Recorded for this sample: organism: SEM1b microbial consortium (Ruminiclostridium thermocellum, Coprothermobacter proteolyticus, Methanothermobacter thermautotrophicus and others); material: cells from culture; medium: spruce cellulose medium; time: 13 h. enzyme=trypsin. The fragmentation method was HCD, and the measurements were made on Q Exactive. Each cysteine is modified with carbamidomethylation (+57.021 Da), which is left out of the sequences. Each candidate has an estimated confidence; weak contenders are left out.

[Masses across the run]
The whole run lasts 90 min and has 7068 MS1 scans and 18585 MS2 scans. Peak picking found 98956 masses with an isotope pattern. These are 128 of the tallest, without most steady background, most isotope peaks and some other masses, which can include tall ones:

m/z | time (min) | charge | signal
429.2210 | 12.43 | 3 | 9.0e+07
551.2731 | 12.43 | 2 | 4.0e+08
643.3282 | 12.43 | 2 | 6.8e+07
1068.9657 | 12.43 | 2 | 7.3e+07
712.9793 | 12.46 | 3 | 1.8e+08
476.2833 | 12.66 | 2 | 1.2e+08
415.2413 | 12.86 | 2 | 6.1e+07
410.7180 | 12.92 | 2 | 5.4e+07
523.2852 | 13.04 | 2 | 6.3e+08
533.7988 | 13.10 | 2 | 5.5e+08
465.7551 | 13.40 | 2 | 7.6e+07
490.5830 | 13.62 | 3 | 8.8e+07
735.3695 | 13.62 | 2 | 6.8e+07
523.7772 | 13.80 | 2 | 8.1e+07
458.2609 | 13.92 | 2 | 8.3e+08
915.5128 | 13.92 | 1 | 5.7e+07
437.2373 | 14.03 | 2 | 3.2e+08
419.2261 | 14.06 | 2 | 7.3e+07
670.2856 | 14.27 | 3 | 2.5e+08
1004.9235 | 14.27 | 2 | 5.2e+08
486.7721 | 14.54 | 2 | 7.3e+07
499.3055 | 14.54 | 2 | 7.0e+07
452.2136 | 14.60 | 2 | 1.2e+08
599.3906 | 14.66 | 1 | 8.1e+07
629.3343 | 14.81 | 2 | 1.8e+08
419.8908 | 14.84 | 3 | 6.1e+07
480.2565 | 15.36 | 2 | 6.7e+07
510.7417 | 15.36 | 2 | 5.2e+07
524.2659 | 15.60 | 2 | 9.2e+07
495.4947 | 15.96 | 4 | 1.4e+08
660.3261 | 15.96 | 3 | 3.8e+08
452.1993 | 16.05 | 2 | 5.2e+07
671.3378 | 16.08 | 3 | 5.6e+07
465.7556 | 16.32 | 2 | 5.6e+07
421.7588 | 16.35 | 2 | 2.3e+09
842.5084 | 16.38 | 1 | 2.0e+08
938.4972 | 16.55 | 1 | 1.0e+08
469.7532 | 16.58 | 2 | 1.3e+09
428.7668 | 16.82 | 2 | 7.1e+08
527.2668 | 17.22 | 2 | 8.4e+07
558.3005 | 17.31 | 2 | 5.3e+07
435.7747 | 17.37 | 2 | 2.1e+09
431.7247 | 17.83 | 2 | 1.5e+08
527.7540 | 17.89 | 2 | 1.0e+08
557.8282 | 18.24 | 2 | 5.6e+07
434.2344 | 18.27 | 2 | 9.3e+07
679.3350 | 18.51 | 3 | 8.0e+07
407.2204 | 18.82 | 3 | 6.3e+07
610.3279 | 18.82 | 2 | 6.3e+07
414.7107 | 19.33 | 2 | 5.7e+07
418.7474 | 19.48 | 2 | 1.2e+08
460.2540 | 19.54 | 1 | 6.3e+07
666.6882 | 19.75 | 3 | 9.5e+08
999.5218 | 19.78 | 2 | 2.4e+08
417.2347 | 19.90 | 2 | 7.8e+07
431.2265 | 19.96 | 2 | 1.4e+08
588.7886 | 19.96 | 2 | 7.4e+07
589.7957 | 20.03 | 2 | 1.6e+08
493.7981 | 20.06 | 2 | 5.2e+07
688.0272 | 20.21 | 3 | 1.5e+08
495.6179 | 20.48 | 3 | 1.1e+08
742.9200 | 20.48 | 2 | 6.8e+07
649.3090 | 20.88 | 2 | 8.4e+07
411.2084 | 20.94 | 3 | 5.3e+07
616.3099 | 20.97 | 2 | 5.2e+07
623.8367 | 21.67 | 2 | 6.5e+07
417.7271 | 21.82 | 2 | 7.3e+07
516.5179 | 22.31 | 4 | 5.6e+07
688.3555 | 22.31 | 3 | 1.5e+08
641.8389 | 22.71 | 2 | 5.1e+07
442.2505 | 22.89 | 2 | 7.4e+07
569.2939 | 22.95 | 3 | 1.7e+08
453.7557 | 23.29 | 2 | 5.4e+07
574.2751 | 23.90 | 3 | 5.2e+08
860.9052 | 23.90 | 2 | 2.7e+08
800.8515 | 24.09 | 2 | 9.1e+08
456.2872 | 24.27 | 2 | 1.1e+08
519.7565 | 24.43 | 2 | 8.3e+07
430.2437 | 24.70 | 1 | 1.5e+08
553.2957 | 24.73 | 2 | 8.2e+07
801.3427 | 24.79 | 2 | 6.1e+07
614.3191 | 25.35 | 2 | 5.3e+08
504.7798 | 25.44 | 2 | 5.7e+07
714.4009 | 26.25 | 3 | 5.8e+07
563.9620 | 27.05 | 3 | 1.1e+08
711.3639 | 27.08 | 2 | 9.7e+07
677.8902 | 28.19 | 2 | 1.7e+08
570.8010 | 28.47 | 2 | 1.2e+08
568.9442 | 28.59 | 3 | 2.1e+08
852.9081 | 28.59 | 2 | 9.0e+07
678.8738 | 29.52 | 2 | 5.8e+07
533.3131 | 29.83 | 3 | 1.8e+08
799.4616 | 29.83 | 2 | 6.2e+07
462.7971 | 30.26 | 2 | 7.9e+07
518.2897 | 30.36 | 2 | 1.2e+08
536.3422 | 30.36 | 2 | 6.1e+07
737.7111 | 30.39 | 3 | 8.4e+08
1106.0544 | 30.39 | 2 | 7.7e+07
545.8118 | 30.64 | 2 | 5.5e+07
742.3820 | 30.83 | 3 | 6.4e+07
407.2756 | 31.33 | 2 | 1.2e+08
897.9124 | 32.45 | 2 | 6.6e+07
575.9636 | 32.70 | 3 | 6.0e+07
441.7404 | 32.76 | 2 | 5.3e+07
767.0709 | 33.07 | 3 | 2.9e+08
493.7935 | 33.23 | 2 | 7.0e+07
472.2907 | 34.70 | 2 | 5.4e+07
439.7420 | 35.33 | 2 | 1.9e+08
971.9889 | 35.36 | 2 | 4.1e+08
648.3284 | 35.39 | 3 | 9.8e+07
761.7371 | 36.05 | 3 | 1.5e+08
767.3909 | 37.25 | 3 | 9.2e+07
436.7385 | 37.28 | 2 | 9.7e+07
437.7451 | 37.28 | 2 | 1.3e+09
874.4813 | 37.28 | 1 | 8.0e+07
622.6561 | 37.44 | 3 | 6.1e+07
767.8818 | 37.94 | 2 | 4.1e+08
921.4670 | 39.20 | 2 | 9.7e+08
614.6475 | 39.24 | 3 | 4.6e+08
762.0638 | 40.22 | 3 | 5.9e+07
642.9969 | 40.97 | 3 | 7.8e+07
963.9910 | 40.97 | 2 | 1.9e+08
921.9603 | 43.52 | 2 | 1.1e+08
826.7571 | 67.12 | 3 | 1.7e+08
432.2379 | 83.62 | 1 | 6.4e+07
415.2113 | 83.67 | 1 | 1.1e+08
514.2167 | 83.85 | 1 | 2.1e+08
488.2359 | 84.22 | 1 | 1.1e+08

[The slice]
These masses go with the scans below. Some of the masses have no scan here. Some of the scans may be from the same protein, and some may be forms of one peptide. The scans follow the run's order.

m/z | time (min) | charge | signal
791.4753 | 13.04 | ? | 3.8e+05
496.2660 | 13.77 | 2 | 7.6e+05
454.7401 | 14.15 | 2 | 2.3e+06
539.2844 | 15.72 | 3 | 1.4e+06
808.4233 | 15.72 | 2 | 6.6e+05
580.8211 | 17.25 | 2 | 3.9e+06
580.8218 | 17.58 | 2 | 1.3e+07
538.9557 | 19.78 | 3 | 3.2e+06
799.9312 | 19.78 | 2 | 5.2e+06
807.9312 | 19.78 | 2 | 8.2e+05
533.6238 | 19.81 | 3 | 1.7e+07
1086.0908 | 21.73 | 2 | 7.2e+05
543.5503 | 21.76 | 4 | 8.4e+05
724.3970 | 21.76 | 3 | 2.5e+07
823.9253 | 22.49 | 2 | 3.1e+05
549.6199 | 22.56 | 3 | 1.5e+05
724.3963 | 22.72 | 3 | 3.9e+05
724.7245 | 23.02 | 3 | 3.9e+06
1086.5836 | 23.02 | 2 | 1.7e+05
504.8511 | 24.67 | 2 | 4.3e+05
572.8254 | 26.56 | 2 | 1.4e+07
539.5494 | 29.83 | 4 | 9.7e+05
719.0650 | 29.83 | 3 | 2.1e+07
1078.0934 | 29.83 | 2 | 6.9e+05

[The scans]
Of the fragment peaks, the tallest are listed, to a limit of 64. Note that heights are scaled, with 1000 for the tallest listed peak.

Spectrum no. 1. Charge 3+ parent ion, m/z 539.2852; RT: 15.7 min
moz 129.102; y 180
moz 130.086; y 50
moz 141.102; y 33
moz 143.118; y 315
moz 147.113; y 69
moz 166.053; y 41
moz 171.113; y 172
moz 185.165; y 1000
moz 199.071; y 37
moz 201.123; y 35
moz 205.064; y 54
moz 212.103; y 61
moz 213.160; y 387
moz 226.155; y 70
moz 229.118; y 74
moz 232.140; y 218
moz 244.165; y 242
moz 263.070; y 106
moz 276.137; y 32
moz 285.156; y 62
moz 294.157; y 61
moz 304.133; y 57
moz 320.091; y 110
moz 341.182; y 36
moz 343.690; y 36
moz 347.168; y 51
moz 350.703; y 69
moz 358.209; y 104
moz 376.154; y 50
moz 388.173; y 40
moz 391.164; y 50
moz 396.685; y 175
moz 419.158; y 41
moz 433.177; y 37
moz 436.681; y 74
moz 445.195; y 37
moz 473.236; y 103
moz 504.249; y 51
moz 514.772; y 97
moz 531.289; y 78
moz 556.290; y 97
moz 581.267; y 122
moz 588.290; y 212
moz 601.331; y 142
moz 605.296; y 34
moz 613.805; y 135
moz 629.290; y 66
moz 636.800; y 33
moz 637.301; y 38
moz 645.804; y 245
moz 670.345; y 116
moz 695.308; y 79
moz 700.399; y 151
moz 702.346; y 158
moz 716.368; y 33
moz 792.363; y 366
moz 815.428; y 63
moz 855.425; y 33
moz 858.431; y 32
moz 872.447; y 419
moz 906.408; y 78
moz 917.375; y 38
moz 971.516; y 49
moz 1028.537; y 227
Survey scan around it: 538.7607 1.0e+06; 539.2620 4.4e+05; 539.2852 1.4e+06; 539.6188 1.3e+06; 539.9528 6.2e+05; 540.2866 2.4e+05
Sequence: IVLN[Deamidated]M[Oxidation]GVGDVKDNPK
ID confidence: 0.99
Other contenders: none close
Source protein: Large ribosomal subunit protein uL5 (rplE, A3DJI4, Acetivibrio thermocellus)
Explained peaks:
ion	m/z
y1-H2O	129.102
y1-NH3	130.086
y1	147.113
a2	185.165
internal-LN[Deamidated]-CO	201.123
internal-M[Oxidation]G	205.064
internal-NP	212.103
b2	213.160
y2-H2O	226.155
internal-LN[Deamidated]	229.118
y2	244.165
internal-N[Deamidated]M[Oxidation]	263.070
internal-M[Oxidation]GV	304.133
internal-N[Deamidated]M[Oxidation]G	320.091
y3-NH3	341.182
y6²⁺	350.703
y3	358.209
internal-LN[Deamidated]M[Oxidation]	376.154
internal-N[Deamidated]M[Oxidation]GV	419.158
internal-LN[Deamidated]M[Oxidation]G	433.177
y4	473.236
y10²⁺	514.772
y11-CH4SO²⁺	556.290
y11²⁺	588.290
y5	601.331
y12-CH4SO²⁺	613.805
y12-H2O²⁺	636.800
y12-H2O²⁺ iso1	637.301
y12²⁺	645.804
y13-CH4SO²⁺	670.345
y6	700.399
y13²⁺	702.346
y7	815.428
y8-NH3	855.425
y8	872.447
y9	971.516
y10	1028.537

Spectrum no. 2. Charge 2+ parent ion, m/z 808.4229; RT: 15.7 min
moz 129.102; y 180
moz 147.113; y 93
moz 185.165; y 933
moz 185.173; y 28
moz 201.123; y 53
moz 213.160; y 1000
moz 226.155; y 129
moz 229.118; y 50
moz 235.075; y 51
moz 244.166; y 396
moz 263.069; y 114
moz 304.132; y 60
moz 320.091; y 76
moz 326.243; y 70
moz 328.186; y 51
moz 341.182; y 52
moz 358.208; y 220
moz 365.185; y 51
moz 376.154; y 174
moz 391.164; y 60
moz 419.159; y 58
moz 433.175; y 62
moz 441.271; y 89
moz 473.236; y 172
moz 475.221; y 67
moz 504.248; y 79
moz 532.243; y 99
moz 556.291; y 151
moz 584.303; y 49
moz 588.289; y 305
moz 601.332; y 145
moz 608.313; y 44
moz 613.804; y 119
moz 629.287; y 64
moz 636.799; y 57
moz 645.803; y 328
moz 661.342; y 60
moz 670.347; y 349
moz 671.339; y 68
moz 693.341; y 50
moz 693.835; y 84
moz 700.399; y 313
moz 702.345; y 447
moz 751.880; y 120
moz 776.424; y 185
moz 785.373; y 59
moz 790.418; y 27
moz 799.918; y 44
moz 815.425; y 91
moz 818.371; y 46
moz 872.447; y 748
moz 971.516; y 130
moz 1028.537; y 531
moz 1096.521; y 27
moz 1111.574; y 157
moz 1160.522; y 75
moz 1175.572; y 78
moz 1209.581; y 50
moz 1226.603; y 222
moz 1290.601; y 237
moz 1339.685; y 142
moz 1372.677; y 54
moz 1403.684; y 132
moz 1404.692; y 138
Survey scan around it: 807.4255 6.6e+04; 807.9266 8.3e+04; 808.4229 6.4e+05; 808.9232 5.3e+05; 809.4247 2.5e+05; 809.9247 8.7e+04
Same neutral mass as scan 1, in a different charge state and at about the same time. Recurring here: that scan's y6, y7, y8, y9, y10, y11²⁺, y12²⁺ and y13²⁺.
Sequence: IVLN[Deamidated]M[Oxidation]GVGDVKDNPK
ID confidence: 0.99
Other contenders: none close
Source protein: Large ribosomal subunit protein uL5 (rplE, A3DJI4, Acetivibrio thermocellus)
Explained peaks:
ion	m/z
y1-H2O	129.102
y1	147.113
a2	185.165
internal-LN[Deamidated]-CO	201.123
b2	213.160
y2-H2O	226.155
internal-LN[Deamidated]	229.118
internal-N[Deamidated]M[Oxidation]-CO	235.075
y2	244.166
internal-N[Deamidated]M[Oxidation]	263.069
internal-M[Oxidation]GV	304.132
internal-N[Deamidated]M[Oxidation]G	320.091
b3	326.243
internal-VLN[Deamidated]	328.186
y3-NH3	341.182
y3	358.208
internal-LN[Deamidated]M[Oxidation]	376.154
internal-N[Deamidated]M[Oxidation]GV	419.159
internal-LN[Deamidated]M[Oxidation]G	433.175
b4	441.271
y4	473.236
internal-VLN[Deamidated]M[Oxidation]	475.221
y11-CH4SO²⁺	556.291
y5-NH3	584.303
y11²⁺	588.289
y5	601.332
y12-CH4SO²⁺	613.804
y12-H2O²⁺	636.799
y12²⁺	645.803
y13-CH4SO²⁺	670.347
y13-H2O²⁺	693.341
y13-NH3²⁺	693.835
y6	700.399
y13²⁺	702.345
y14²⁺	751.880
precursor-CH4SO²⁺	776.424
y7	815.425
y8	872.447
y9	971.516
y10	1028.537
y11-CH4SO	1111.574
y11	1175.572
y12-CH4SO	1226.603
y12	1290.601
y13-CH4SO	1339.685
b13	1372.677
y13	1403.684
y13 iso1	1404.692

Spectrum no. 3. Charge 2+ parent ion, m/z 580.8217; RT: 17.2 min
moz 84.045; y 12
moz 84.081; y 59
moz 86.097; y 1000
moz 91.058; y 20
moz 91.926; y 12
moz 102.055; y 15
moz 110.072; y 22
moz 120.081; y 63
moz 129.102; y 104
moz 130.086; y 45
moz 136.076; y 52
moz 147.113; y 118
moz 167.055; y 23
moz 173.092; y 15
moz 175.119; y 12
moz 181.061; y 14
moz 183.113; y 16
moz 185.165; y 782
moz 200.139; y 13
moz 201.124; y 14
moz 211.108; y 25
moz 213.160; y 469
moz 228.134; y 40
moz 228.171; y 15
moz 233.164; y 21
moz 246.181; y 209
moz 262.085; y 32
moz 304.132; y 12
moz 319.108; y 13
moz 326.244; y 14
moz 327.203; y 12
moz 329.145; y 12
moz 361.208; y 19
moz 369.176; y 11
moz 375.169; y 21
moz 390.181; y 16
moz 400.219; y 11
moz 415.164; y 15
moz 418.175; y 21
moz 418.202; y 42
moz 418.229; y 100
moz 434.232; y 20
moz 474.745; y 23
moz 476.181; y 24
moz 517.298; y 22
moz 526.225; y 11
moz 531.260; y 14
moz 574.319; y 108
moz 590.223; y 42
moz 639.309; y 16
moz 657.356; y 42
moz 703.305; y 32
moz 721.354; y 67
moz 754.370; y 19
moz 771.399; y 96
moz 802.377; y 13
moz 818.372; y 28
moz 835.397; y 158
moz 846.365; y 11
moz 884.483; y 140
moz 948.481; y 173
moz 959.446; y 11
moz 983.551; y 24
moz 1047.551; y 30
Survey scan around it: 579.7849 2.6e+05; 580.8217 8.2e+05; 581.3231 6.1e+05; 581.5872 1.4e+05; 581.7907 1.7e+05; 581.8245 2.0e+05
Compared with scan 2, the neutral mass is about 455.20 Da lighter. The peaks in common include scan 2's b2, b3 and y1. Moved by the same mass, divided by the ion's charge: that scan's y12 to 835.397 (y8 here), y12²⁺ to 418.202 (y8²⁺ here), y13 to 948.481 (y9 here), y13²⁺ to 474.745 (y9²⁺ here).
Sequence: IVLNM[Oxidation]GVGDVK
ID confidence: 0.99
Other contenders: none close
Source protein: Large ribosomal subunit protein uL5 (rplE, A3DJI4, Acetivibrio thermocellus)
Explained peaks:
ion	m/z
imm. K-NH3	84.081
imm. L/I	86.097
y1-H2O	129.102
y1-NH3	130.086
y1	147.113
a2	185.165
internal-LN-CO	200.139
b2	213.160
internal-LN	228.134
y2-H2O	228.171
y2	246.181
internal-NM[Oxidation]	262.085
internal-M[Oxidation]GV	304.132
internal-NM[Oxidation]G	319.108
b3	326.244
internal-VLN	327.203
internal-GVGD	329.145
y3	361.208
internal-LNM[Oxidation]	375.169
y4-H2O	400.219
internal-NM[Oxidation]GV	418.175
y8²⁺	418.202
y4	418.229
y9²⁺	474.745
y5	517.298
y6	574.319
y7-CH4SO	657.356
y7	721.354
y8-CH4SO	771.399
y8-NH3	818.372
y8	835.397
y9-CH4SO	884.483
y9	948.481
y10-CH4SO	983.551
y10	1047.551

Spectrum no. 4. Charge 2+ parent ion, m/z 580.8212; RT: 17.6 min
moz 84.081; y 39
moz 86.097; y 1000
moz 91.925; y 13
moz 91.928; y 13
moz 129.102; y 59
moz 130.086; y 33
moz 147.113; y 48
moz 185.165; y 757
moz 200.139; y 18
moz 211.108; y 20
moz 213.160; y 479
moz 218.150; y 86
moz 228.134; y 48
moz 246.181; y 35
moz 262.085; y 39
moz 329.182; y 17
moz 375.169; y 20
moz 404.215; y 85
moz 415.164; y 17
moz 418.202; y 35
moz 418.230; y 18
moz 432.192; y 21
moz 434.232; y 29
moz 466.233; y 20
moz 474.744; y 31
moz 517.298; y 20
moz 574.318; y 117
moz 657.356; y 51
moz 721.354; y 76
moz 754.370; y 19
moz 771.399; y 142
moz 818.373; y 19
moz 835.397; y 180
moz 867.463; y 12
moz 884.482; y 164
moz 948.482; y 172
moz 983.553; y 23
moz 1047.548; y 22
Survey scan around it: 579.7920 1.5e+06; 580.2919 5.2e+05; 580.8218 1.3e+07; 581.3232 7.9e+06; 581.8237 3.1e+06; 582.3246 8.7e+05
Same precursor as scan 3 and at about the same time. Shared peaks include scan 3's y5, y6, y7, y8, y8²⁺, y9, y9²⁺ and y10.
Sequence: IVLNM[Oxidation]GVGDVK
ID confidence: 0.99
Other contenders: none close
Source protein: Large ribosomal subunit protein uL5 (rplE, A3DJI4, Acetivibrio thermocellus)
Explained peaks:
ion	m/z
imm. K-NH3	84.081
imm. L/I	86.097
y1-H2O	129.102
y1-NH3	130.086
y1	147.113
a2	185.165
internal-LN-CO	200.139
b2	213.160
internal-LN	228.134
y2	246.181
internal-NM[Oxidation]	262.085
internal-LNM[Oxidation]	375.169
y8²⁺	418.202
y4	418.230
internal-LNM[Oxidation]G	432.192
y9-NH3²⁺	466.233
y9²⁺	474.744
y5	517.298
y6	574.318
y7-CH4SO	657.356
y7	721.354
y8-CH4SO	771.399
y8-NH3	818.373
y8	835.397
y9-CH4SO	884.482
y9	948.482
y10-CH4SO	983.553
y10	1047.548

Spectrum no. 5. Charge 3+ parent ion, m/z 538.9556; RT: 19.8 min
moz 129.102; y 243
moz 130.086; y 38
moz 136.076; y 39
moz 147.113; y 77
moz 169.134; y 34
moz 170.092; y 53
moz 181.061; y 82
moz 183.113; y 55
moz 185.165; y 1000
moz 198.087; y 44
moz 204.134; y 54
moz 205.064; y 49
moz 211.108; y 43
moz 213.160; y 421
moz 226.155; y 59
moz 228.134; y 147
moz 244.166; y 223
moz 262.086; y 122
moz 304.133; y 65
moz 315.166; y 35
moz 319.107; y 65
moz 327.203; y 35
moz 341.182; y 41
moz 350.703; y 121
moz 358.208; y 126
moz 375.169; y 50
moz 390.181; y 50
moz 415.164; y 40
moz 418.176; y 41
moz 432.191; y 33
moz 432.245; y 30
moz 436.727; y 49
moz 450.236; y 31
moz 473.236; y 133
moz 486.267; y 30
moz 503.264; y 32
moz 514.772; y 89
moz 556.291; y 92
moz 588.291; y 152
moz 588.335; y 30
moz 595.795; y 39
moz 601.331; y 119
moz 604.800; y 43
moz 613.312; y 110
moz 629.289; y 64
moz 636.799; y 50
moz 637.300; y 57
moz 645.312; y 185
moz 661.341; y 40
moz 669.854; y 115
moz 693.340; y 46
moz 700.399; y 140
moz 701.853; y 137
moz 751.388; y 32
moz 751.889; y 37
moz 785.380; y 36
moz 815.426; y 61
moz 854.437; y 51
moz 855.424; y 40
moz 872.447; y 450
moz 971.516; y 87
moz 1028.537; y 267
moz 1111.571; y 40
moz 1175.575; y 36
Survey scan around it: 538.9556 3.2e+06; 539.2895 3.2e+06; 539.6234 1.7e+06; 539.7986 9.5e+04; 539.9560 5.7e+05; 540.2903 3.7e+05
Compared with scan 2, this peptide measures about 0.99 Da lighter. The peaks in common include that scan's y5, y6, y7, y8, y9, y10, y11 and y11²⁺. Shifted by that mass, divided by the ion's charge: that scan's y12²⁺ to 645.312, y13²⁺ to 701.853, y14²⁺ to 751.388.
Sequence: IVLNM[Oxidation]GVGDVKDNPK
ID confidence: 0.99
Other contenders: none close
Source protein: Large ribosomal subunit protein uL5 (rplE, A3DJI4, Acetivibrio thermocellus)
Explained peaks:
ion	m/z
y1-H2O	129.102
y1-NH3	130.086
y1	147.113
a2	185.165
internal-M[Oxidation]G	205.064
b2	213.160
y2-H2O	226.155
internal-LN	228.134
y2	244.166
internal-NM[Oxidation]	262.086
internal-M[Oxidation]GV	304.133
internal-NM[Oxidation]G	319.107
internal-VLN	327.203
y3-NH3	341.182
y6²⁺	350.703
y3	358.208
internal-LNM[Oxidation]	375.169
internal-NM[Oxidation]GV	418.176
internal-LNM[Oxidation]G	432.191
y8²⁺	436.727
y4	473.236
y9²⁺	486.267
y10²⁺	514.772
y11-CH4SO²⁺	556.291
y11²⁺	588.291
y5	601.331
y12-CH4SO²⁺	613.312
y12-NH3²⁺	636.799
y12-NH3²⁺ iso1	637.300
y12²⁺	645.312
y13-CH4SO²⁺	669.854
y13-NH3²⁺	693.340
y6	700.399
y13²⁺	701.853
y14²⁺	751.388
y14²⁺ iso1	751.889
y7	815.426
y8-H2O	854.437
y8-NH3	855.424
y8	872.447
y9	971.516
y10	1028.537
y11-CH4SO	1111.571
y11	1175.575

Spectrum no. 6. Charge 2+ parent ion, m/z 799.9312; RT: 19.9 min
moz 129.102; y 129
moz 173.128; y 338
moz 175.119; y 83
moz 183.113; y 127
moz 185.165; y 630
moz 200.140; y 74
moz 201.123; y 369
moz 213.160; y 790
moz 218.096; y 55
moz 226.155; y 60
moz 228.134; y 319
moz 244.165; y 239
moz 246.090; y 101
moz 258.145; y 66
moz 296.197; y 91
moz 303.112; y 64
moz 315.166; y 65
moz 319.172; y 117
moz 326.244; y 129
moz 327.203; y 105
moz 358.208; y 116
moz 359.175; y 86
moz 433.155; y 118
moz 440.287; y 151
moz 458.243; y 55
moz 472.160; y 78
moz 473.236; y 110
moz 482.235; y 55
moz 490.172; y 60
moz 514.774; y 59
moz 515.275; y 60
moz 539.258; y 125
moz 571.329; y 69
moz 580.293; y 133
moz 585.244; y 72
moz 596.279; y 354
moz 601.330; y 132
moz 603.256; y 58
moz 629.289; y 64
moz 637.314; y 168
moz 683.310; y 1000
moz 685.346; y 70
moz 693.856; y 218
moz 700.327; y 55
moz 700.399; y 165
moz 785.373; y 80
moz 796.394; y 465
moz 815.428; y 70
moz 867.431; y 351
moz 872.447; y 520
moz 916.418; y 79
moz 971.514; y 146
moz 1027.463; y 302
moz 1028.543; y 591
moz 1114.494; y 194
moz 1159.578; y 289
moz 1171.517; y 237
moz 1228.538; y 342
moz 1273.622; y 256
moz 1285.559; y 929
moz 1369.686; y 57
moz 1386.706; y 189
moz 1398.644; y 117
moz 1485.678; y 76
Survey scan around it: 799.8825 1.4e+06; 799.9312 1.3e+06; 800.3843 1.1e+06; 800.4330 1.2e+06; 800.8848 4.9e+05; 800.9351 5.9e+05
Against scan 5, this peptide measures about 16.00 Da lighter. Shared peaks include scan 5's y4, y5, y6, y7, y8, y9, y10 and y10²⁺. Moved by the same mass, divided by the ion's charge: that scan's y11 to 1159.578, y11²⁺ to 580.293, y12²⁺ to 637.314, y13²⁺ to 693.856.
Sequence: IVLNMGVGDVKDNPK
ID confidence: 0.99
Other contenders: none close
Source protein: Large ribosomal subunit protein uL5 (rplE, A3DJI4, Acetivibrio thermocellus)
Explained peaks:
ion	m/z
y1-H2O	129.102
a2	185.165
internal-LN-CO	200.140
b2	213.160
internal-NM-CO	218.096
y2-H2O	226.155
internal-LN	228.134
y2	244.165
internal-NM	246.090
internal-NMG	303.112
b3	326.244
internal-VLN	327.203
y3	358.208
internal-LNM	359.175
b4	440.287
internal-VLNM	458.243
y4	473.236
y10²⁺	514.774
y10²⁺ iso1	515.275
b5	571.329
y11²⁺	580.293
y5	601.330
y12²⁺	637.314
y13-NH3²⁺	685.346
y13²⁺	693.856
y6	700.399
y7	815.428
y8	872.447
y9	971.514
y10	1028.543
y11	1159.578
y12	1273.622
y13-NH3	1369.686
y13	1386.706
Likely also present: ISIGGGSCAISGGYGSR (2+), giving y1 175.119, b2 201.123, y3 319.172, y4 482.235, y5 539.258, y6 596.279, y7 683.310, y8 796.394, y9 867.431, y10 1027.463, y11 1114.494, y12 1171.517, y13 1228.538, y14 1285.559, y15 1398.644, y16 1485.678

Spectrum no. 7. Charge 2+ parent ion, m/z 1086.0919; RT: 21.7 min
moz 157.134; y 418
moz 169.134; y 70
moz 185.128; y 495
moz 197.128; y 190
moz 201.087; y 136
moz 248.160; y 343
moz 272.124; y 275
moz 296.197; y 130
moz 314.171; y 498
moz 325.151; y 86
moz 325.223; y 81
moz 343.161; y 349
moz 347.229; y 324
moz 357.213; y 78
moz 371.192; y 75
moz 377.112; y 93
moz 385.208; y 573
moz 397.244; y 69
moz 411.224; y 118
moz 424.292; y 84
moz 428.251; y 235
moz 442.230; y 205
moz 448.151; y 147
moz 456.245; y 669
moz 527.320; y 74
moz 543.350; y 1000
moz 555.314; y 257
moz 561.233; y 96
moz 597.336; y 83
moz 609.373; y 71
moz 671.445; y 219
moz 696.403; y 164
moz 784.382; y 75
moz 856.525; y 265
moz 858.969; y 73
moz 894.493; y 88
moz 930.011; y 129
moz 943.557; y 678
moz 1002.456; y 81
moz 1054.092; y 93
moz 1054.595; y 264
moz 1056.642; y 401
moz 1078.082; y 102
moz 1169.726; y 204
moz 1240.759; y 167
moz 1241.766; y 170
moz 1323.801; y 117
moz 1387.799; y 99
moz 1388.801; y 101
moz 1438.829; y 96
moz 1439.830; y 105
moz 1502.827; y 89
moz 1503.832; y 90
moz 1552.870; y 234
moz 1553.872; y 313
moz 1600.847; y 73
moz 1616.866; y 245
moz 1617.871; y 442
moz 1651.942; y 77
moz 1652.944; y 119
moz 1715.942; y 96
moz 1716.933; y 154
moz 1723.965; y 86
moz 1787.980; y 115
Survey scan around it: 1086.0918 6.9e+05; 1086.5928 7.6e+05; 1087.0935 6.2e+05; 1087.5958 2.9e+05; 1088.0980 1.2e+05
Sequence: AIEAAVNDM[Oxidation]ALISGQKPVVTK
ID confidence: 0.99
Other contenders: none close
Source protein: Large ribosomal subunit protein uL5 (rplE, A3DJI4, Acetivibrio thermocellus)
Explained peaks:
ion	m/z
a2	157.134
internal-PV-CO	169.134
b2	185.128
internal-PV	197.128
internal-EA	201.087
y2	248.160
internal-EAA	272.124
internal-PVV	296.197
b3	314.171
internal-KPV	325.223
y3	347.229
a4	357.213
internal-EAAV	371.192
internal-NDM[Oxidation]	377.112
b4	385.208
internal-PVVT	397.244
internal-KPVV	424.292
a5	428.251
internal-NDM[Oxidation]A	448.151
b5	456.245
a6	527.320
y5	543.350
b6	555.314
y6	671.445
b8	784.382
y8	856.525
y9	943.557
b10	1002.456
precursor-CH4SO²⁺	1054.092
y10	1056.642
y11	1169.726
y12	1240.759
y12 iso1	1241.766
y13-CH4SO	1323.801
y13	1387.799
y13 iso1	1388.801
y14-CH4SO	1438.829
y14-CH4SO iso1	1439.830
y14	1502.827
y14 iso1	1503.832
y15-CH4SO	1552.870
y15-CH4SO iso1	1553.872
y15	1616.866
y15 iso1	1617.871
y16-CH4SO	1651.942
y16-CH4SO iso1	1652.944
y16	1715.942
y16 iso1	1716.933

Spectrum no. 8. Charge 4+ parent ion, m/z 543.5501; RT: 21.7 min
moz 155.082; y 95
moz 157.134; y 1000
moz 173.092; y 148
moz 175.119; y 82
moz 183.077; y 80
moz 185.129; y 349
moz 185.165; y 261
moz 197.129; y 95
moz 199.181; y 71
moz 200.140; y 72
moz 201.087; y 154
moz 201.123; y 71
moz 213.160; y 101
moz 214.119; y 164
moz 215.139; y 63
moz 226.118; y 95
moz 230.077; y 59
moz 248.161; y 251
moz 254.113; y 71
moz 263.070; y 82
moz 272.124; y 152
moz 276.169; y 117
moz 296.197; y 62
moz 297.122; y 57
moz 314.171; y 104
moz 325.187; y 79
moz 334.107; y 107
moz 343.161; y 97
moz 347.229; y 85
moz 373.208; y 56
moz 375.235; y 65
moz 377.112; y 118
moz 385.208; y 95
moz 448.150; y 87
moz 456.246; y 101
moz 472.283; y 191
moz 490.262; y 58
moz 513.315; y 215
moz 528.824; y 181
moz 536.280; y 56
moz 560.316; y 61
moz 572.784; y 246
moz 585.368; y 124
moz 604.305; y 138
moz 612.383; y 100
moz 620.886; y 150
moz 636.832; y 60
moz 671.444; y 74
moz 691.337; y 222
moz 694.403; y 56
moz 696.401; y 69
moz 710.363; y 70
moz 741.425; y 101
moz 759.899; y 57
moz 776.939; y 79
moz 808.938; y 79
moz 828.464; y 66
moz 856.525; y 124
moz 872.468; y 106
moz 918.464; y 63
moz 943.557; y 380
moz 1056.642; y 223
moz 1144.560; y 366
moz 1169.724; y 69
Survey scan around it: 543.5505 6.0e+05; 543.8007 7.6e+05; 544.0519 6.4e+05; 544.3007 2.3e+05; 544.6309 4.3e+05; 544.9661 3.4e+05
Same neutral mass as scan 7, at another charge and at about the same time. Shared peaks include that scan's b5, y2, y3, y6, y8, y9, y10 and y11.
Sequence: AIEAAVNDM[Oxidation]ALISGQKPVVTK
ID confidence: 0.99
Other contenders: none close
Source protein: Large ribosomal subunit protein uL5 (rplE, A3DJI4, Acetivibrio thermocellus)
Explained peaks:
ion	m/z
a2	157.134
internal-EA-CO	173.092
internal-EA-H2O	183.077
b2	185.129
internal-PV	197.129
internal-EA	201.087
internal-IS	201.123
internal-VN	214.119
y4-NH3²⁺	215.139
internal-ND	230.077
y2	248.161
internal-EAA-H2O	254.113
internal-DM[Oxidation]	263.070
internal-EAA	272.124
internal-PVV	296.197
b3	314.171
internal-DM[Oxidation]A	334.107
y3	347.229
internal-NDM[Oxidation]	377.112
b4	385.208
internal-NDM[Oxidation]A	448.150
b5	456.246
y9²⁺	472.283
y10²⁺	528.824
y11²⁺	585.368
y12²⁺	620.886
y6	671.444
y13²⁺	694.403
y15-CH4SO²⁺	776.939
y15²⁺	808.938
y8	856.525
y9	943.557
y10	1056.642
y11	1169.724

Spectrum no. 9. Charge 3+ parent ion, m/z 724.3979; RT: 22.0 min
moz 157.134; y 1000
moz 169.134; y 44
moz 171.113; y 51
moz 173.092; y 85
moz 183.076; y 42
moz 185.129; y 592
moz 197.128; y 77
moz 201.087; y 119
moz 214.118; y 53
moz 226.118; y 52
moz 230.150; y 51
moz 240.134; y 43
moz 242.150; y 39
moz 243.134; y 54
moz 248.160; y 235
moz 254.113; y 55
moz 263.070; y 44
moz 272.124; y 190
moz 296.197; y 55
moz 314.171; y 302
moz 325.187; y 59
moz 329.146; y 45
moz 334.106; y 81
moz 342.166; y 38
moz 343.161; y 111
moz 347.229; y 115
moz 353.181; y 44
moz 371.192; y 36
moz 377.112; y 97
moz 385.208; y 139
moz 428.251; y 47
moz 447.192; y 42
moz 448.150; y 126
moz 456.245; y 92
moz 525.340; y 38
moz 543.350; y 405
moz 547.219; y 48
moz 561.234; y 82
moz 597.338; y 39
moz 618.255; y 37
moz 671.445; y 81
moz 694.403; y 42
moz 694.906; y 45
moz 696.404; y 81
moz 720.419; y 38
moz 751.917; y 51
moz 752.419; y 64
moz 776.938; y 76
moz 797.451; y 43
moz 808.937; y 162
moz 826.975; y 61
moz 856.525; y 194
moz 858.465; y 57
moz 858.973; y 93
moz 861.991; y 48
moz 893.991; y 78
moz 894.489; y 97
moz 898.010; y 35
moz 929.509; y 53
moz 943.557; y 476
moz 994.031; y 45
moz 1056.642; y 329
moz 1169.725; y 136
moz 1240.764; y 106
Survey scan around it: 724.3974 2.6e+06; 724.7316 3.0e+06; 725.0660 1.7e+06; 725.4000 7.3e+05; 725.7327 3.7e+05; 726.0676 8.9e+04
The same neutral mass as scan 8, in a different charge state and at about the same time. The peaks in common include that scan's y3, y6, y8, y9, y10, y11, y13²⁺ and y15²⁺.
Sequence: AIEAAVNDM[Oxidation]ALISGQKPVVTK
ID confidence: 0.99
Other contenders: none close
Source protein: Large ribosomal subunit protein uL5 (rplE, A3DJI4, Acetivibrio thermocellus)
Explained peaks:
ion	m/z
a2	157.134
internal-PV-CO	169.134
internal-AV	171.113
internal-EA-CO	173.092
internal-EA-H2O	183.076
b2	185.129
internal-PV	197.128
internal-EA	201.087
internal-VN	214.118
y2-H2O	230.150
internal-AAV	242.150
internal-IE	243.134
y2	248.160
internal-EAA-H2O	254.113
internal-DM[Oxidation]	263.070
internal-EAA	272.124
internal-PVV	296.197
b3	314.171
internal-VND	329.146
internal-DM[Oxidation]A	334.106
y3	347.229
internal-EAAV	371.192
internal-NDM[Oxidation]	377.112
b4	385.208
a5	428.251
internal-DM[Oxidation]AL	447.192
internal-NDM[Oxidation]A	448.150
b5	456.245
y5-H2O	525.340
y5	543.350
y6	671.445
y13²⁺	694.403
y13²⁺ iso1	694.906
y14²⁺	751.917
y14²⁺ iso1	752.419
y15-CH4SO²⁺	776.938
y15²⁺	808.937
y8	856.525
y16²⁺	858.465
y16²⁺ iso1	858.973
y17-CH4SO²⁺	861.991
y17²⁺	893.991
y17²⁺ iso1	894.489
y18²⁺	929.509
y9	943.557
y19²⁺	994.031
y10	1056.642
y11	1169.725
y12	1240.764

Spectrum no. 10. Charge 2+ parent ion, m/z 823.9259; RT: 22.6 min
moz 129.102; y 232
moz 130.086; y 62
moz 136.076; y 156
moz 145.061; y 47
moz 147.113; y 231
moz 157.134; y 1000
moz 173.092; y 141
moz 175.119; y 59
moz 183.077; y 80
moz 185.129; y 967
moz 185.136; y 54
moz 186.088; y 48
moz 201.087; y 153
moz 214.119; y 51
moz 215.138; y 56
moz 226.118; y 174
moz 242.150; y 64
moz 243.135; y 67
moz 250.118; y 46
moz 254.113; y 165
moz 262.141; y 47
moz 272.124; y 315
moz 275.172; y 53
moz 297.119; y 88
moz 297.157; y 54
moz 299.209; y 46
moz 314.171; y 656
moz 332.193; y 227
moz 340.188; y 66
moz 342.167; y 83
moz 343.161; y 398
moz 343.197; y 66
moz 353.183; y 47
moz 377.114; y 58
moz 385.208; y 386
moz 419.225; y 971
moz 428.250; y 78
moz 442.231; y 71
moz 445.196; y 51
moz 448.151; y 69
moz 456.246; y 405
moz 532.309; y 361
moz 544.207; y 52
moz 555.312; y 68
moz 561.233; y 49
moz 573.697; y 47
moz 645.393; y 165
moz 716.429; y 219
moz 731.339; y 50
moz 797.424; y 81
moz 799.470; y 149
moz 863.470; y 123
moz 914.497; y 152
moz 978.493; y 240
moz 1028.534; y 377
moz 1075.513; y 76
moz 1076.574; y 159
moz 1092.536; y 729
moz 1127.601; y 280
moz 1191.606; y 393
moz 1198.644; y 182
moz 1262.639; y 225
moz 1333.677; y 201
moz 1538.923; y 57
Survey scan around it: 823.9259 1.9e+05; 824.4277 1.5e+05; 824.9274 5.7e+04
Compared with scan 7, the neutral mass is about 524.33 Da lighter. Recurring here: scan 7's b2, b3, b4, b5 and b6. Shifted by that mass: that scan's y6 to 147.113 (y1 here), y8 to 332.193 (y3 here), y9 to 419.225 (y4 here), y10 to 532.309 (y5 here), y11 to 645.393 (y6 here).
Sequence: AIEAAVNDM[Oxidation]ALISGQK
ID confidence: 0.99
Other contenders: none close
Source protein: Large ribosomal subunit protein uL5 (rplE, A3DJI4, Acetivibrio thermocellus)
Explained peaks:
ion	m/z
y1-H2O	129.102
y1-NH3	130.086
internal-SG	145.061
y1	147.113
a2	157.134
internal-EA-CO	173.092
internal-EA-H2O	183.077
b2	185.129
internal-GQ	186.088
internal-EA	201.087
internal-VN	214.119
internal-IE-CO	215.138
internal-AAV	242.150
internal-IE	243.135
internal-EAA-H2O	254.113
internal-EAA	272.124
y2	275.172
b3	314.171
y3	332.193
internal-NDM[Oxidation]	377.114
b4	385.208
y4	419.225
a5	428.250
internal-NDM[Oxidation]A	448.151
b5	456.246
y5	532.309
b6	555.312
y6	645.393
y7	716.429
y8-CH4SO	799.470
y8	863.470
y9-CH4SO	914.497
y9	978.493
y10-CH4SO	1028.534
y10-NH3	1075.513
y10	1092.536
y11-CH4SO	1127.601
y11	1191.606
y12-CH4SO	1198.644
y12	1262.639
y13	1333.677

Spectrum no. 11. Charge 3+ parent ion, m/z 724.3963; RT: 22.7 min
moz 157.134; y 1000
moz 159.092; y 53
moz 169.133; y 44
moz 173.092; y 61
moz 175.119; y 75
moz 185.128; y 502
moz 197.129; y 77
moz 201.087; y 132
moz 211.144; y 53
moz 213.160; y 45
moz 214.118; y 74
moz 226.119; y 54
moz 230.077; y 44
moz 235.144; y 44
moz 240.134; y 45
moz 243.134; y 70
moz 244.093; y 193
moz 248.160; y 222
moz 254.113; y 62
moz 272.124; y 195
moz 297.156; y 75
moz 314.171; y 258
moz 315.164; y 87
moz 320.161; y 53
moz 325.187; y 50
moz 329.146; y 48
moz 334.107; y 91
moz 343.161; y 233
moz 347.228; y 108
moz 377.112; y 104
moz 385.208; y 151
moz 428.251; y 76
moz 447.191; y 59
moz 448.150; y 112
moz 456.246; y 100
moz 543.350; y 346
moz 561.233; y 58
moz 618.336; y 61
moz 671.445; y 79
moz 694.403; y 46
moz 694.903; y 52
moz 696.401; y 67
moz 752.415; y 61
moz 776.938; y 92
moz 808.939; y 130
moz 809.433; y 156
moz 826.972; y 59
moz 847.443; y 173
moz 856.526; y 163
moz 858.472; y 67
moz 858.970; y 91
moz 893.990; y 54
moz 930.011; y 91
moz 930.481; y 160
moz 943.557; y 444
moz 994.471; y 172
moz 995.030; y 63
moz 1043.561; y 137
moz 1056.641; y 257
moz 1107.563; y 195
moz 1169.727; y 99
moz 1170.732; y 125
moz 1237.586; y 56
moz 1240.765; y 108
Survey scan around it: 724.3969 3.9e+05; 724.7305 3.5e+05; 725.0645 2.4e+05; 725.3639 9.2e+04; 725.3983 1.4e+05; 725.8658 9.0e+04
Same neutral mass as scan 7, at another charge. Recurring here: that scan's y3, y5, y6, y8, y9, y10, y11 and y12.
Sequence: AIEAAVNDM[Oxidation]ALISGQKPVVTK
ID confidence: 0.99
Other contenders: none close
Source protein: Large ribosomal subunit protein uL5 (rplE, A3DJI4, Acetivibrio thermocellus)
Explained peaks:
ion	m/z
a2	157.134
internal-PV-CO	169.133
internal-EA-CO	173.092
b2	185.128
internal-PV	197.129
internal-EA	201.087
internal-VN	214.118
internal-ND	230.077
internal-IE	243.134
y2	248.160
internal-EAA-H2O	254.113
internal-EAA	272.124
b3	314.171
internal-VND	329.146
internal-DM[Oxidation]A	334.107
y3	347.228
internal-NDM[Oxidation]	377.112
b4	385.208
a5	428.251
internal-DM[Oxidation]AL	447.191
internal-NDM[Oxidation]A	448.150
b5	456.246
y5	543.350
y6	671.445
y13²⁺	694.403
y13²⁺ iso1	694.903
y15-CH4SO²⁺	776.938
y15²⁺	808.939
y15²⁺ iso1	809.433
y8	856.526
y16²⁺	858.472
y16²⁺ iso1	858.970
y17²⁺	893.990
y9	943.557
y10	1056.641
y11	1169.727
y11 iso1	1170.732
y12	1240.765

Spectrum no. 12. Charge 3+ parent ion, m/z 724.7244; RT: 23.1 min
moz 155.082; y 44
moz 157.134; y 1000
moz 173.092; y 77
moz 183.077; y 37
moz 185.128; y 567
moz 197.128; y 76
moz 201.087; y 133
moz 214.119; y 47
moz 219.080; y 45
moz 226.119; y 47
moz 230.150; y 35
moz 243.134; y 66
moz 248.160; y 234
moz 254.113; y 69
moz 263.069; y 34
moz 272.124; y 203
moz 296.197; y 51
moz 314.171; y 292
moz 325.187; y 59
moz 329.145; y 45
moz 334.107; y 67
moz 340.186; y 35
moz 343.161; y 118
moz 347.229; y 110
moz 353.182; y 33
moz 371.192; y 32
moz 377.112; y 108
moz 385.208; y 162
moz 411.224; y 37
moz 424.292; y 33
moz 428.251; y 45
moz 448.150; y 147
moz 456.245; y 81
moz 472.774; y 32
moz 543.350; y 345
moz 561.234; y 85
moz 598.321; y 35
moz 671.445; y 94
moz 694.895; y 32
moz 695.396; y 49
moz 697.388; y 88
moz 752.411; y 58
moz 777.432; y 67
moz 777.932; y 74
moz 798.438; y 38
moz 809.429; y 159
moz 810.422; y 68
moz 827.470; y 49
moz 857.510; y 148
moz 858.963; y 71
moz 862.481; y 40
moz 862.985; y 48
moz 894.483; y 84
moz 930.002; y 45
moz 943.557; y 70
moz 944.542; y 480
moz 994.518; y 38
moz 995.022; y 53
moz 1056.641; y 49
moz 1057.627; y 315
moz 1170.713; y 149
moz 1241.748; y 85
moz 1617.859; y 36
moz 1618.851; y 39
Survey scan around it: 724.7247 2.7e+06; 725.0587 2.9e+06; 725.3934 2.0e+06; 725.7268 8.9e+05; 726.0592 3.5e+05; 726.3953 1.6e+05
Compared with scan 9, the neutral mass is about 0.98 Da heavier. Shared peaks include that scan's b2, b3, b4, b5, y2, y3, y5 and y6. Moved by the same mass: that scan's y8 to 857.510, y9 to 944.542, y10 to 1057.627, y11 to 1170.713, y12 to 1241.748.
Sequence: AIEAAVNDM[Oxidation]ALISGQ[Deamidated]KPVVTK
ID confidence: 0.98
Other contenders: none close
Source protein: Large ribosomal subunit protein uL5 (rplE, A3DJI4, Acetivibrio thermocellus)
Explained peaks:
ion	m/z
a2	157.134
internal-EA-CO	173.092
internal-EA-H2O	183.077
b2	185.128
internal-PV	197.128
internal-EA	201.087
internal-VN	214.119
internal-M[Oxidation]A	219.080
y2-H2O	230.150
internal-IE	243.134
y2	248.160
internal-EAA-H2O	254.113
internal-DM[Oxidation]	263.069
internal-EAA	272.124
internal-PVV	296.197
b3	314.171
internal-VND	329.145
internal-DM[Oxidation]A	334.107
y3	347.229
internal-EAAV	371.192
internal-NDM[Oxidation]	377.112
b4	385.208
internal-KPVV	424.292
a5	428.251
internal-NDM[Oxidation]A	448.150
b5	456.245
y9²⁺	472.774
y5	543.350
y6	671.445
y13²⁺	694.895
y13²⁺ iso1	695.396
y14²⁺	752.411
y15-CH4SO²⁺	777.432
y15-CH4SO²⁺ iso1	777.932
y15²⁺	809.429
y8	857.510
y16²⁺	858.963
y17-CH4SO²⁺	862.481
y17-CH4SO²⁺ iso1	862.985
y17²⁺	894.483
y18²⁺	930.002
y9	944.542
y19²⁺	994.518
y19²⁺ iso1	995.022
y10	1057.627
y11	1170.713
y12	1241.748
y15	1617.859
y15 iso1	1618.851

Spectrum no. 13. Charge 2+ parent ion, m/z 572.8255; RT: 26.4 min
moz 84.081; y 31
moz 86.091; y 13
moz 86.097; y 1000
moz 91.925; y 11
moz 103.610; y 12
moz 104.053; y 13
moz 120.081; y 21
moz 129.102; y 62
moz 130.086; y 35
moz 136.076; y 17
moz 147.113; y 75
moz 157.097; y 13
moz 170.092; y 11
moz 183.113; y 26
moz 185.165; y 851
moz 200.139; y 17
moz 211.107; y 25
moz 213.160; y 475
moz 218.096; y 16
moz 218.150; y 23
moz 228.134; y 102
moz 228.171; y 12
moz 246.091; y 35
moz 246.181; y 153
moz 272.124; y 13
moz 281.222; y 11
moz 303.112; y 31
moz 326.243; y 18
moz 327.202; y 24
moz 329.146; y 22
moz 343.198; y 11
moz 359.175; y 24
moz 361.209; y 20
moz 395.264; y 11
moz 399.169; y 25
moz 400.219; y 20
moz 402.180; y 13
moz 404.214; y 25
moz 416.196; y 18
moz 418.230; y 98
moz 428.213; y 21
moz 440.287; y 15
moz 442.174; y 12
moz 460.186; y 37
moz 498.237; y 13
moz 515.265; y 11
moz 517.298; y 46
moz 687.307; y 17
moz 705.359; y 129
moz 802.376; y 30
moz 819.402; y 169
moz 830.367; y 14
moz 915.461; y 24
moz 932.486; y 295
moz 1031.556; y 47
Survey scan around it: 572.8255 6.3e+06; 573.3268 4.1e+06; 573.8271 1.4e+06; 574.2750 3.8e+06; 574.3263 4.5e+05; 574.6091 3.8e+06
Against scan 4, this peptide measures about 15.99 Da lighter. Recurring here: that scan's b2, y1, y2, y4 and y5. Shifted by that mass: that scan's y7 to 705.359, y8 to 819.402, y9 to 932.486, y10 to 1031.556.
Sequence: IVLNMGVGDVK
ID confidence: 0.99
Other contenders: none close
Source protein: Large ribosomal subunit protein uL5 (rplE, A3DJI4, Acetivibrio thermocellus)
Explained peaks:
ion	m/z
imm. K-NH3	84.081
imm. L/I	86.097
imm. M	104.053
y1-H2O	129.102
y1-NH3	130.086
y1	147.113
internal-GV	157.097
a2	185.165
internal-LN-CO	200.139
b2	213.160
internal-NM-CO	218.096
internal-LN	228.134
y2-H2O	228.171
internal-NM	246.091
y2	246.181
internal-VGD	272.124
internal-NMG	303.112
b3	326.243
internal-VLN	327.202
internal-GVGD	329.146
y3-H2O	343.198
internal-LNM	359.175
y3	361.209
y4-H2O	400.219
internal-NMGV	402.180
internal-LNMG	416.196
y4	418.230
b4	440.287
y5	517.298
y7	705.359
y8-NH3	802.376
y8	819.402
y9-NH3	915.461
y9	932.486
y10	1031.556

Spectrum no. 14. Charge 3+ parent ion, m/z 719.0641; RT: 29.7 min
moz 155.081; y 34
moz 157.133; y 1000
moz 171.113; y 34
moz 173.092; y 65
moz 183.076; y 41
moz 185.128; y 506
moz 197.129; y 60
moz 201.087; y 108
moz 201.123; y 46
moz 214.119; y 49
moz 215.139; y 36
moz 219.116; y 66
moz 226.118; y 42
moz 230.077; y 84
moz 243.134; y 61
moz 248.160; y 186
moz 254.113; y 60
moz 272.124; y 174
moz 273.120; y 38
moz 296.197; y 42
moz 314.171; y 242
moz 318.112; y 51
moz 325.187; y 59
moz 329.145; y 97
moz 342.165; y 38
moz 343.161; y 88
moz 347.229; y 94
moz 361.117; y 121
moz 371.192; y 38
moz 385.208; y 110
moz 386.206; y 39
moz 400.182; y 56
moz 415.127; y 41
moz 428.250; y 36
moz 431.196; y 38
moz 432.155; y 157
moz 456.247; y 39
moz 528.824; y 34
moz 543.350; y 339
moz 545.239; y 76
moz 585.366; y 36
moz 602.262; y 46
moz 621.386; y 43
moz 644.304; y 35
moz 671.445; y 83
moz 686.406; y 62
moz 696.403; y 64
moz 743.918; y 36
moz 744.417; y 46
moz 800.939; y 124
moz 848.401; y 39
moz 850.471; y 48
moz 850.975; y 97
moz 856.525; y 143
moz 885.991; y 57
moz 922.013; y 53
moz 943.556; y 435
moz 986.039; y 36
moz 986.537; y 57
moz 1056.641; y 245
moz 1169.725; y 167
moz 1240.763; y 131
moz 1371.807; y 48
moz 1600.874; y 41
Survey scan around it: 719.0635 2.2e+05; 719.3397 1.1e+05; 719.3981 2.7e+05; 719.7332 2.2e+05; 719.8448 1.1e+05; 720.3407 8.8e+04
Relative to scan 11, this peptide measures about 16.00 Da lighter. The peaks in common include that scan's y3, y5, y6, y8, y9, y10, y11 and y12. Shifted by that mass, divided by the ion's charge: that scan's y13²⁺ to 686.406, y15²⁺ to 800.939, y16²⁺ to 850.471, y17²⁺ to 885.991.
Sequence: AIEAAVNDMALISGQKPVVTK
ID confidence: 0.99
Other contenders: none close
Source protein: Large ribosomal subunit protein uL5 (rplE, A3DJI4, Acetivibrio thermocellus)
Explained peaks:
ion	m/z
a2	157.133
internal-AV	171.113
internal-EA-CO	173.092
internal-EA-H2O	183.076
b2	185.128
internal-PV	197.129
internal-EA	201.087
internal-IS	201.123
internal-VN	214.119
y4-NH3²⁺	215.139
internal-ND	230.077
internal-IE	243.134
y2	248.160
internal-EAA-H2O	254.113
internal-EAA	272.124
internal-SGQ	273.120
internal-PVV	296.197
b3	314.171
internal-DMA	318.112
internal-VND	329.145
y3	347.229
internal-NDM	361.117
internal-EAAV	371.192
b4	385.208
internal-ISGQ	386.206
internal-AVND	400.182
a5	428.250
internal-DMAL	431.196
internal-NDMA	432.155
b5	456.247
y10²⁺	528.824
y5	543.350
y11²⁺	585.366
y6	671.445
y13²⁺	686.406
y14²⁺	743.918
y14²⁺ iso1	744.417
y15²⁺	800.939
y16²⁺	850.471
y16²⁺ iso1	850.975
y8	856.525
y17²⁺	885.991
y9	943.556
y19²⁺	986.039
y19²⁺ iso1	986.537
y10	1056.641
y11	1169.725
y12	1240.763
y13	1371.807
y15	1600.874

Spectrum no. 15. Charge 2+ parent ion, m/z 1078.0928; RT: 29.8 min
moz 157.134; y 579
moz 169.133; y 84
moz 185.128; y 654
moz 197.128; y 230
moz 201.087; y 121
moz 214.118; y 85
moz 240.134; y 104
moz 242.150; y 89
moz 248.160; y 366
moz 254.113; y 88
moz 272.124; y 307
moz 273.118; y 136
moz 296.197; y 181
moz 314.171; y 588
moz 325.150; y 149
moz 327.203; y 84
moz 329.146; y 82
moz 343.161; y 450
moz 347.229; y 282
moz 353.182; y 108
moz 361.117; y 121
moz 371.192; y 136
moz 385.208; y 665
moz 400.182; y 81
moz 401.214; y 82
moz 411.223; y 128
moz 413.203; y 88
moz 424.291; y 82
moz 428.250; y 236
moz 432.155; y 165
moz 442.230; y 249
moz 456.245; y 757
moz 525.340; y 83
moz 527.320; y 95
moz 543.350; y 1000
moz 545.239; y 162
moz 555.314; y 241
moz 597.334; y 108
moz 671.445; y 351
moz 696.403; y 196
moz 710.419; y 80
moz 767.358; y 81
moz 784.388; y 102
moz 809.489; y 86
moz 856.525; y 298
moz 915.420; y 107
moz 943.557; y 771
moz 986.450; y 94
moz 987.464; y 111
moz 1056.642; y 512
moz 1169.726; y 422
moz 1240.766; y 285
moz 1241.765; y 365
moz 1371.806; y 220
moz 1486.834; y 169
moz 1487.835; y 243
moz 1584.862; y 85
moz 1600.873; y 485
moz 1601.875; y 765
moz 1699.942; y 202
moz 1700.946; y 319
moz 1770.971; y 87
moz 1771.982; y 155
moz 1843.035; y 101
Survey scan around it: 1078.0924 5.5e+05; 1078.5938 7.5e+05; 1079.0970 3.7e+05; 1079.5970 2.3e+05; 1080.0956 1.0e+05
The same neutral mass as scan 14, at another charge and at about the same time. The peaks in common include that scan's y6, y8, y9, y10, y11, y12, y13 and y15.
Sequence: AIEAAVNDMALISGQKPVVTK
ID confidence: 0.99
Other contenders: none close
Source protein: Large ribosomal subunit protein uL5 (rplE, A3DJI4, Acetivibrio thermocellus)
Explained peaks:
ion	m/z
a2	157.134
internal-PV-CO	169.133
b2	185.128
internal-PV	197.128
internal-EA	201.087
internal-VN	214.118
internal-AAV	242.150
y2	248.160
internal-EAA-H2O	254.113
internal-EAA	272.124
internal-SGQ	273.118
internal-PVV	296.197
b3	314.171
internal-VND	329.146
y3	347.229
internal-NDM	361.117
internal-EAAV	371.192
b4	385.208
internal-AVND	400.182
internal-SGQK	401.214
internal-KPVV	424.291
a5	428.250
internal-NDMA	432.155
b5	456.245
y5-H2O	525.340
a6	527.320
y5	543.350
b6	555.314
y6	671.445
b8-NH3	767.358
b8	784.388
y8	856.525
b9	915.420
y9	943.557
y10	1056.642
y11	1169.726
y12	1240.766
y12 iso1	1241.765
y13	1371.806
y14	1486.834
y14 iso1	1487.835
y15	1600.873
y15 iso1	1601.875
y16	1699.942
y16 iso1	1700.946
y17	1770.971
y17 iso1	1771.982

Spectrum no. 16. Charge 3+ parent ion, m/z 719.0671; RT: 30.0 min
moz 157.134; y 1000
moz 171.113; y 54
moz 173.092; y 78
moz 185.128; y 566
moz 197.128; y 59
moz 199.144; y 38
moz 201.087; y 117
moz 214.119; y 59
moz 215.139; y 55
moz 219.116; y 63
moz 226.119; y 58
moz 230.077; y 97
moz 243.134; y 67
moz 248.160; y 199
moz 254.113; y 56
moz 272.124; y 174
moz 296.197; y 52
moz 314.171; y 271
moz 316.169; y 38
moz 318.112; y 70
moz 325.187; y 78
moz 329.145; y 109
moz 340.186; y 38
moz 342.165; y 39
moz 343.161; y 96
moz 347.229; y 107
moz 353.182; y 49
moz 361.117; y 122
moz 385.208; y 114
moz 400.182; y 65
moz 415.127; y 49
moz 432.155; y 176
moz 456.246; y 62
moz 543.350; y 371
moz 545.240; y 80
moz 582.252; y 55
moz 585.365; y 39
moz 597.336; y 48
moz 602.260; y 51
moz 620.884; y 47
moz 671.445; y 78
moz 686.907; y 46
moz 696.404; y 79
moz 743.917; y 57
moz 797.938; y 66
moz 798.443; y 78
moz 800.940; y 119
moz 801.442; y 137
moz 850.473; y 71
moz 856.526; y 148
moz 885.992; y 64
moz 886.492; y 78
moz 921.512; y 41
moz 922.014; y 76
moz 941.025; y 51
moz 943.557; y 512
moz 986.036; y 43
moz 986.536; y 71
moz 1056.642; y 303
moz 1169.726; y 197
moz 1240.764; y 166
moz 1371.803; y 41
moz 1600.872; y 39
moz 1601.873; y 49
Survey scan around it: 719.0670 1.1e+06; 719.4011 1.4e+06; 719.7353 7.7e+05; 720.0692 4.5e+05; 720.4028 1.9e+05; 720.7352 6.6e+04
The same neutral mass as scan 15, at another charge and at about the same time. The peaks in common include that scan's y6, y8, y9, y10, y11, y12, y13 and y15.
Sequence: AIEAAVNDMALISGQKPVVTK
ID confidence: 0.99
Other contenders: none close
Source protein: Large ribosomal subunit protein uL5 (rplE, A3DJI4, Acetivibrio thermocellus)
Explained peaks:
ion	m/z
a2	157.134
internal-AV	171.113
internal-EA-CO	173.092
b2	185.128
internal-PV	197.128
internal-VV	199.144
internal-EA	201.087
internal-VN	214.119
y4-NH3²⁺	215.139
internal-ND	230.077
internal-IE	243.134
y2	248.160
internal-EAA-H2O	254.113
internal-EAA	272.124
internal-PVV	296.197
b3	314.171
internal-MAL	316.169
internal-DMA	318.112
internal-VND	329.145
y3	347.229
internal-NDM	361.117
b4	385.208
internal-AVND	400.182
internal-NDMA	432.155
b5	456.246
y5	543.350
y11²⁺	585.365
y12²⁺	620.884
y6	671.445
y14²⁺	743.917
y15²⁺	800.940
y15²⁺ iso1	801.442
y16²⁺	850.473
y8	856.526
y17²⁺	885.992
y17²⁺ iso1	886.492
y18²⁺	921.512
y18²⁺ iso1	922.014
y9	943.557
y19²⁺	986.036
y19²⁺ iso1	986.536
y10	1056.642
y11	1169.726
y12	1240.764
y13	1371.803
y15	1600.872
y15 iso1	1601.873

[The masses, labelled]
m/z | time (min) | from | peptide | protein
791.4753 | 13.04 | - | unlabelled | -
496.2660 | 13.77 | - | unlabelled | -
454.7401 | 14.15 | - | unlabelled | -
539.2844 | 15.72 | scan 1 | IVLN[Deamidated]M[Oxidation]GVGDVKDNPK | rplE
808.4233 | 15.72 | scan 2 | IVLN[Deamidated]M[Oxidation]GVGDVKDNPK | rplE
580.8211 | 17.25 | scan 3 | IVLNM[Oxidation]GVGDVK | rplE
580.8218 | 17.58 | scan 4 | IVLNM[Oxidation]GVGDVK | rplE
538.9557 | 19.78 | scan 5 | IVLNM[Oxidation]GVGDVKDNPK | rplE
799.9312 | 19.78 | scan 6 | IVLNMGVGDVKDNPK | rplE
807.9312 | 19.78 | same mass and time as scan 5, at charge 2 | IVLNM[Oxidation]GVGDVKDNPK | rplE
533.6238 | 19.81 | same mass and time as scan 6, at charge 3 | IVLNMGVGDVKDNPK | rplE
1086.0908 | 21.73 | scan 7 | AIEAAVNDM[Oxidation]ALISGQKPVVTK | rplE
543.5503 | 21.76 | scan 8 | AIEAAVNDM[Oxidation]ALISGQKPVVTK | rplE
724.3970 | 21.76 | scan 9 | AIEAAVNDM[Oxidation]ALISGQKPVVTK | rplE
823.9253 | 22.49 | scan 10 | AIEAAVNDM[Oxidation]ALISGQK | rplE
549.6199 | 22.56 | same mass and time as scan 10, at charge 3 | AIEAAVNDM[Oxidation]ALISGQK | rplE
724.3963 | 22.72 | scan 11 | AIEAAVNDM[Oxidation]ALISGQKPVVTK | rplE
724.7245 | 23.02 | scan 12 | AIEAAVNDM[Oxidation]ALISGQ[Deamidated]KPVVTK | rplE
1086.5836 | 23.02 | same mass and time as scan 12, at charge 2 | AIEAAVNDM[Oxidation]ALISGQ[Deamidated]KPVVTK | rplE
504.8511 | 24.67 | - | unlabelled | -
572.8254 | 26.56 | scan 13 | IVLNMGVGDVK | rplE
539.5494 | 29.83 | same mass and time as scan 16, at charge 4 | AIEAAVNDMALISGQKPVVTK | rplE
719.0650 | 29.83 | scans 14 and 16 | AIEAAVNDMALISGQKPVVTK | rplE
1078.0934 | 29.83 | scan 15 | AIEAAVNDMALISGQKPVVTK | rplE

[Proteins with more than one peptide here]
- Scans 1, 2, 3, 4, 5, 6, 7, 8, 9, 10, 11, 12, 13, 14, 15 and 16: 4 peptides of Large ribosomal subunit protein uL5 (rplE, A3DJI4, Acetivibrio thermocellus). These scans cover residues 36-71 of its 182 residues.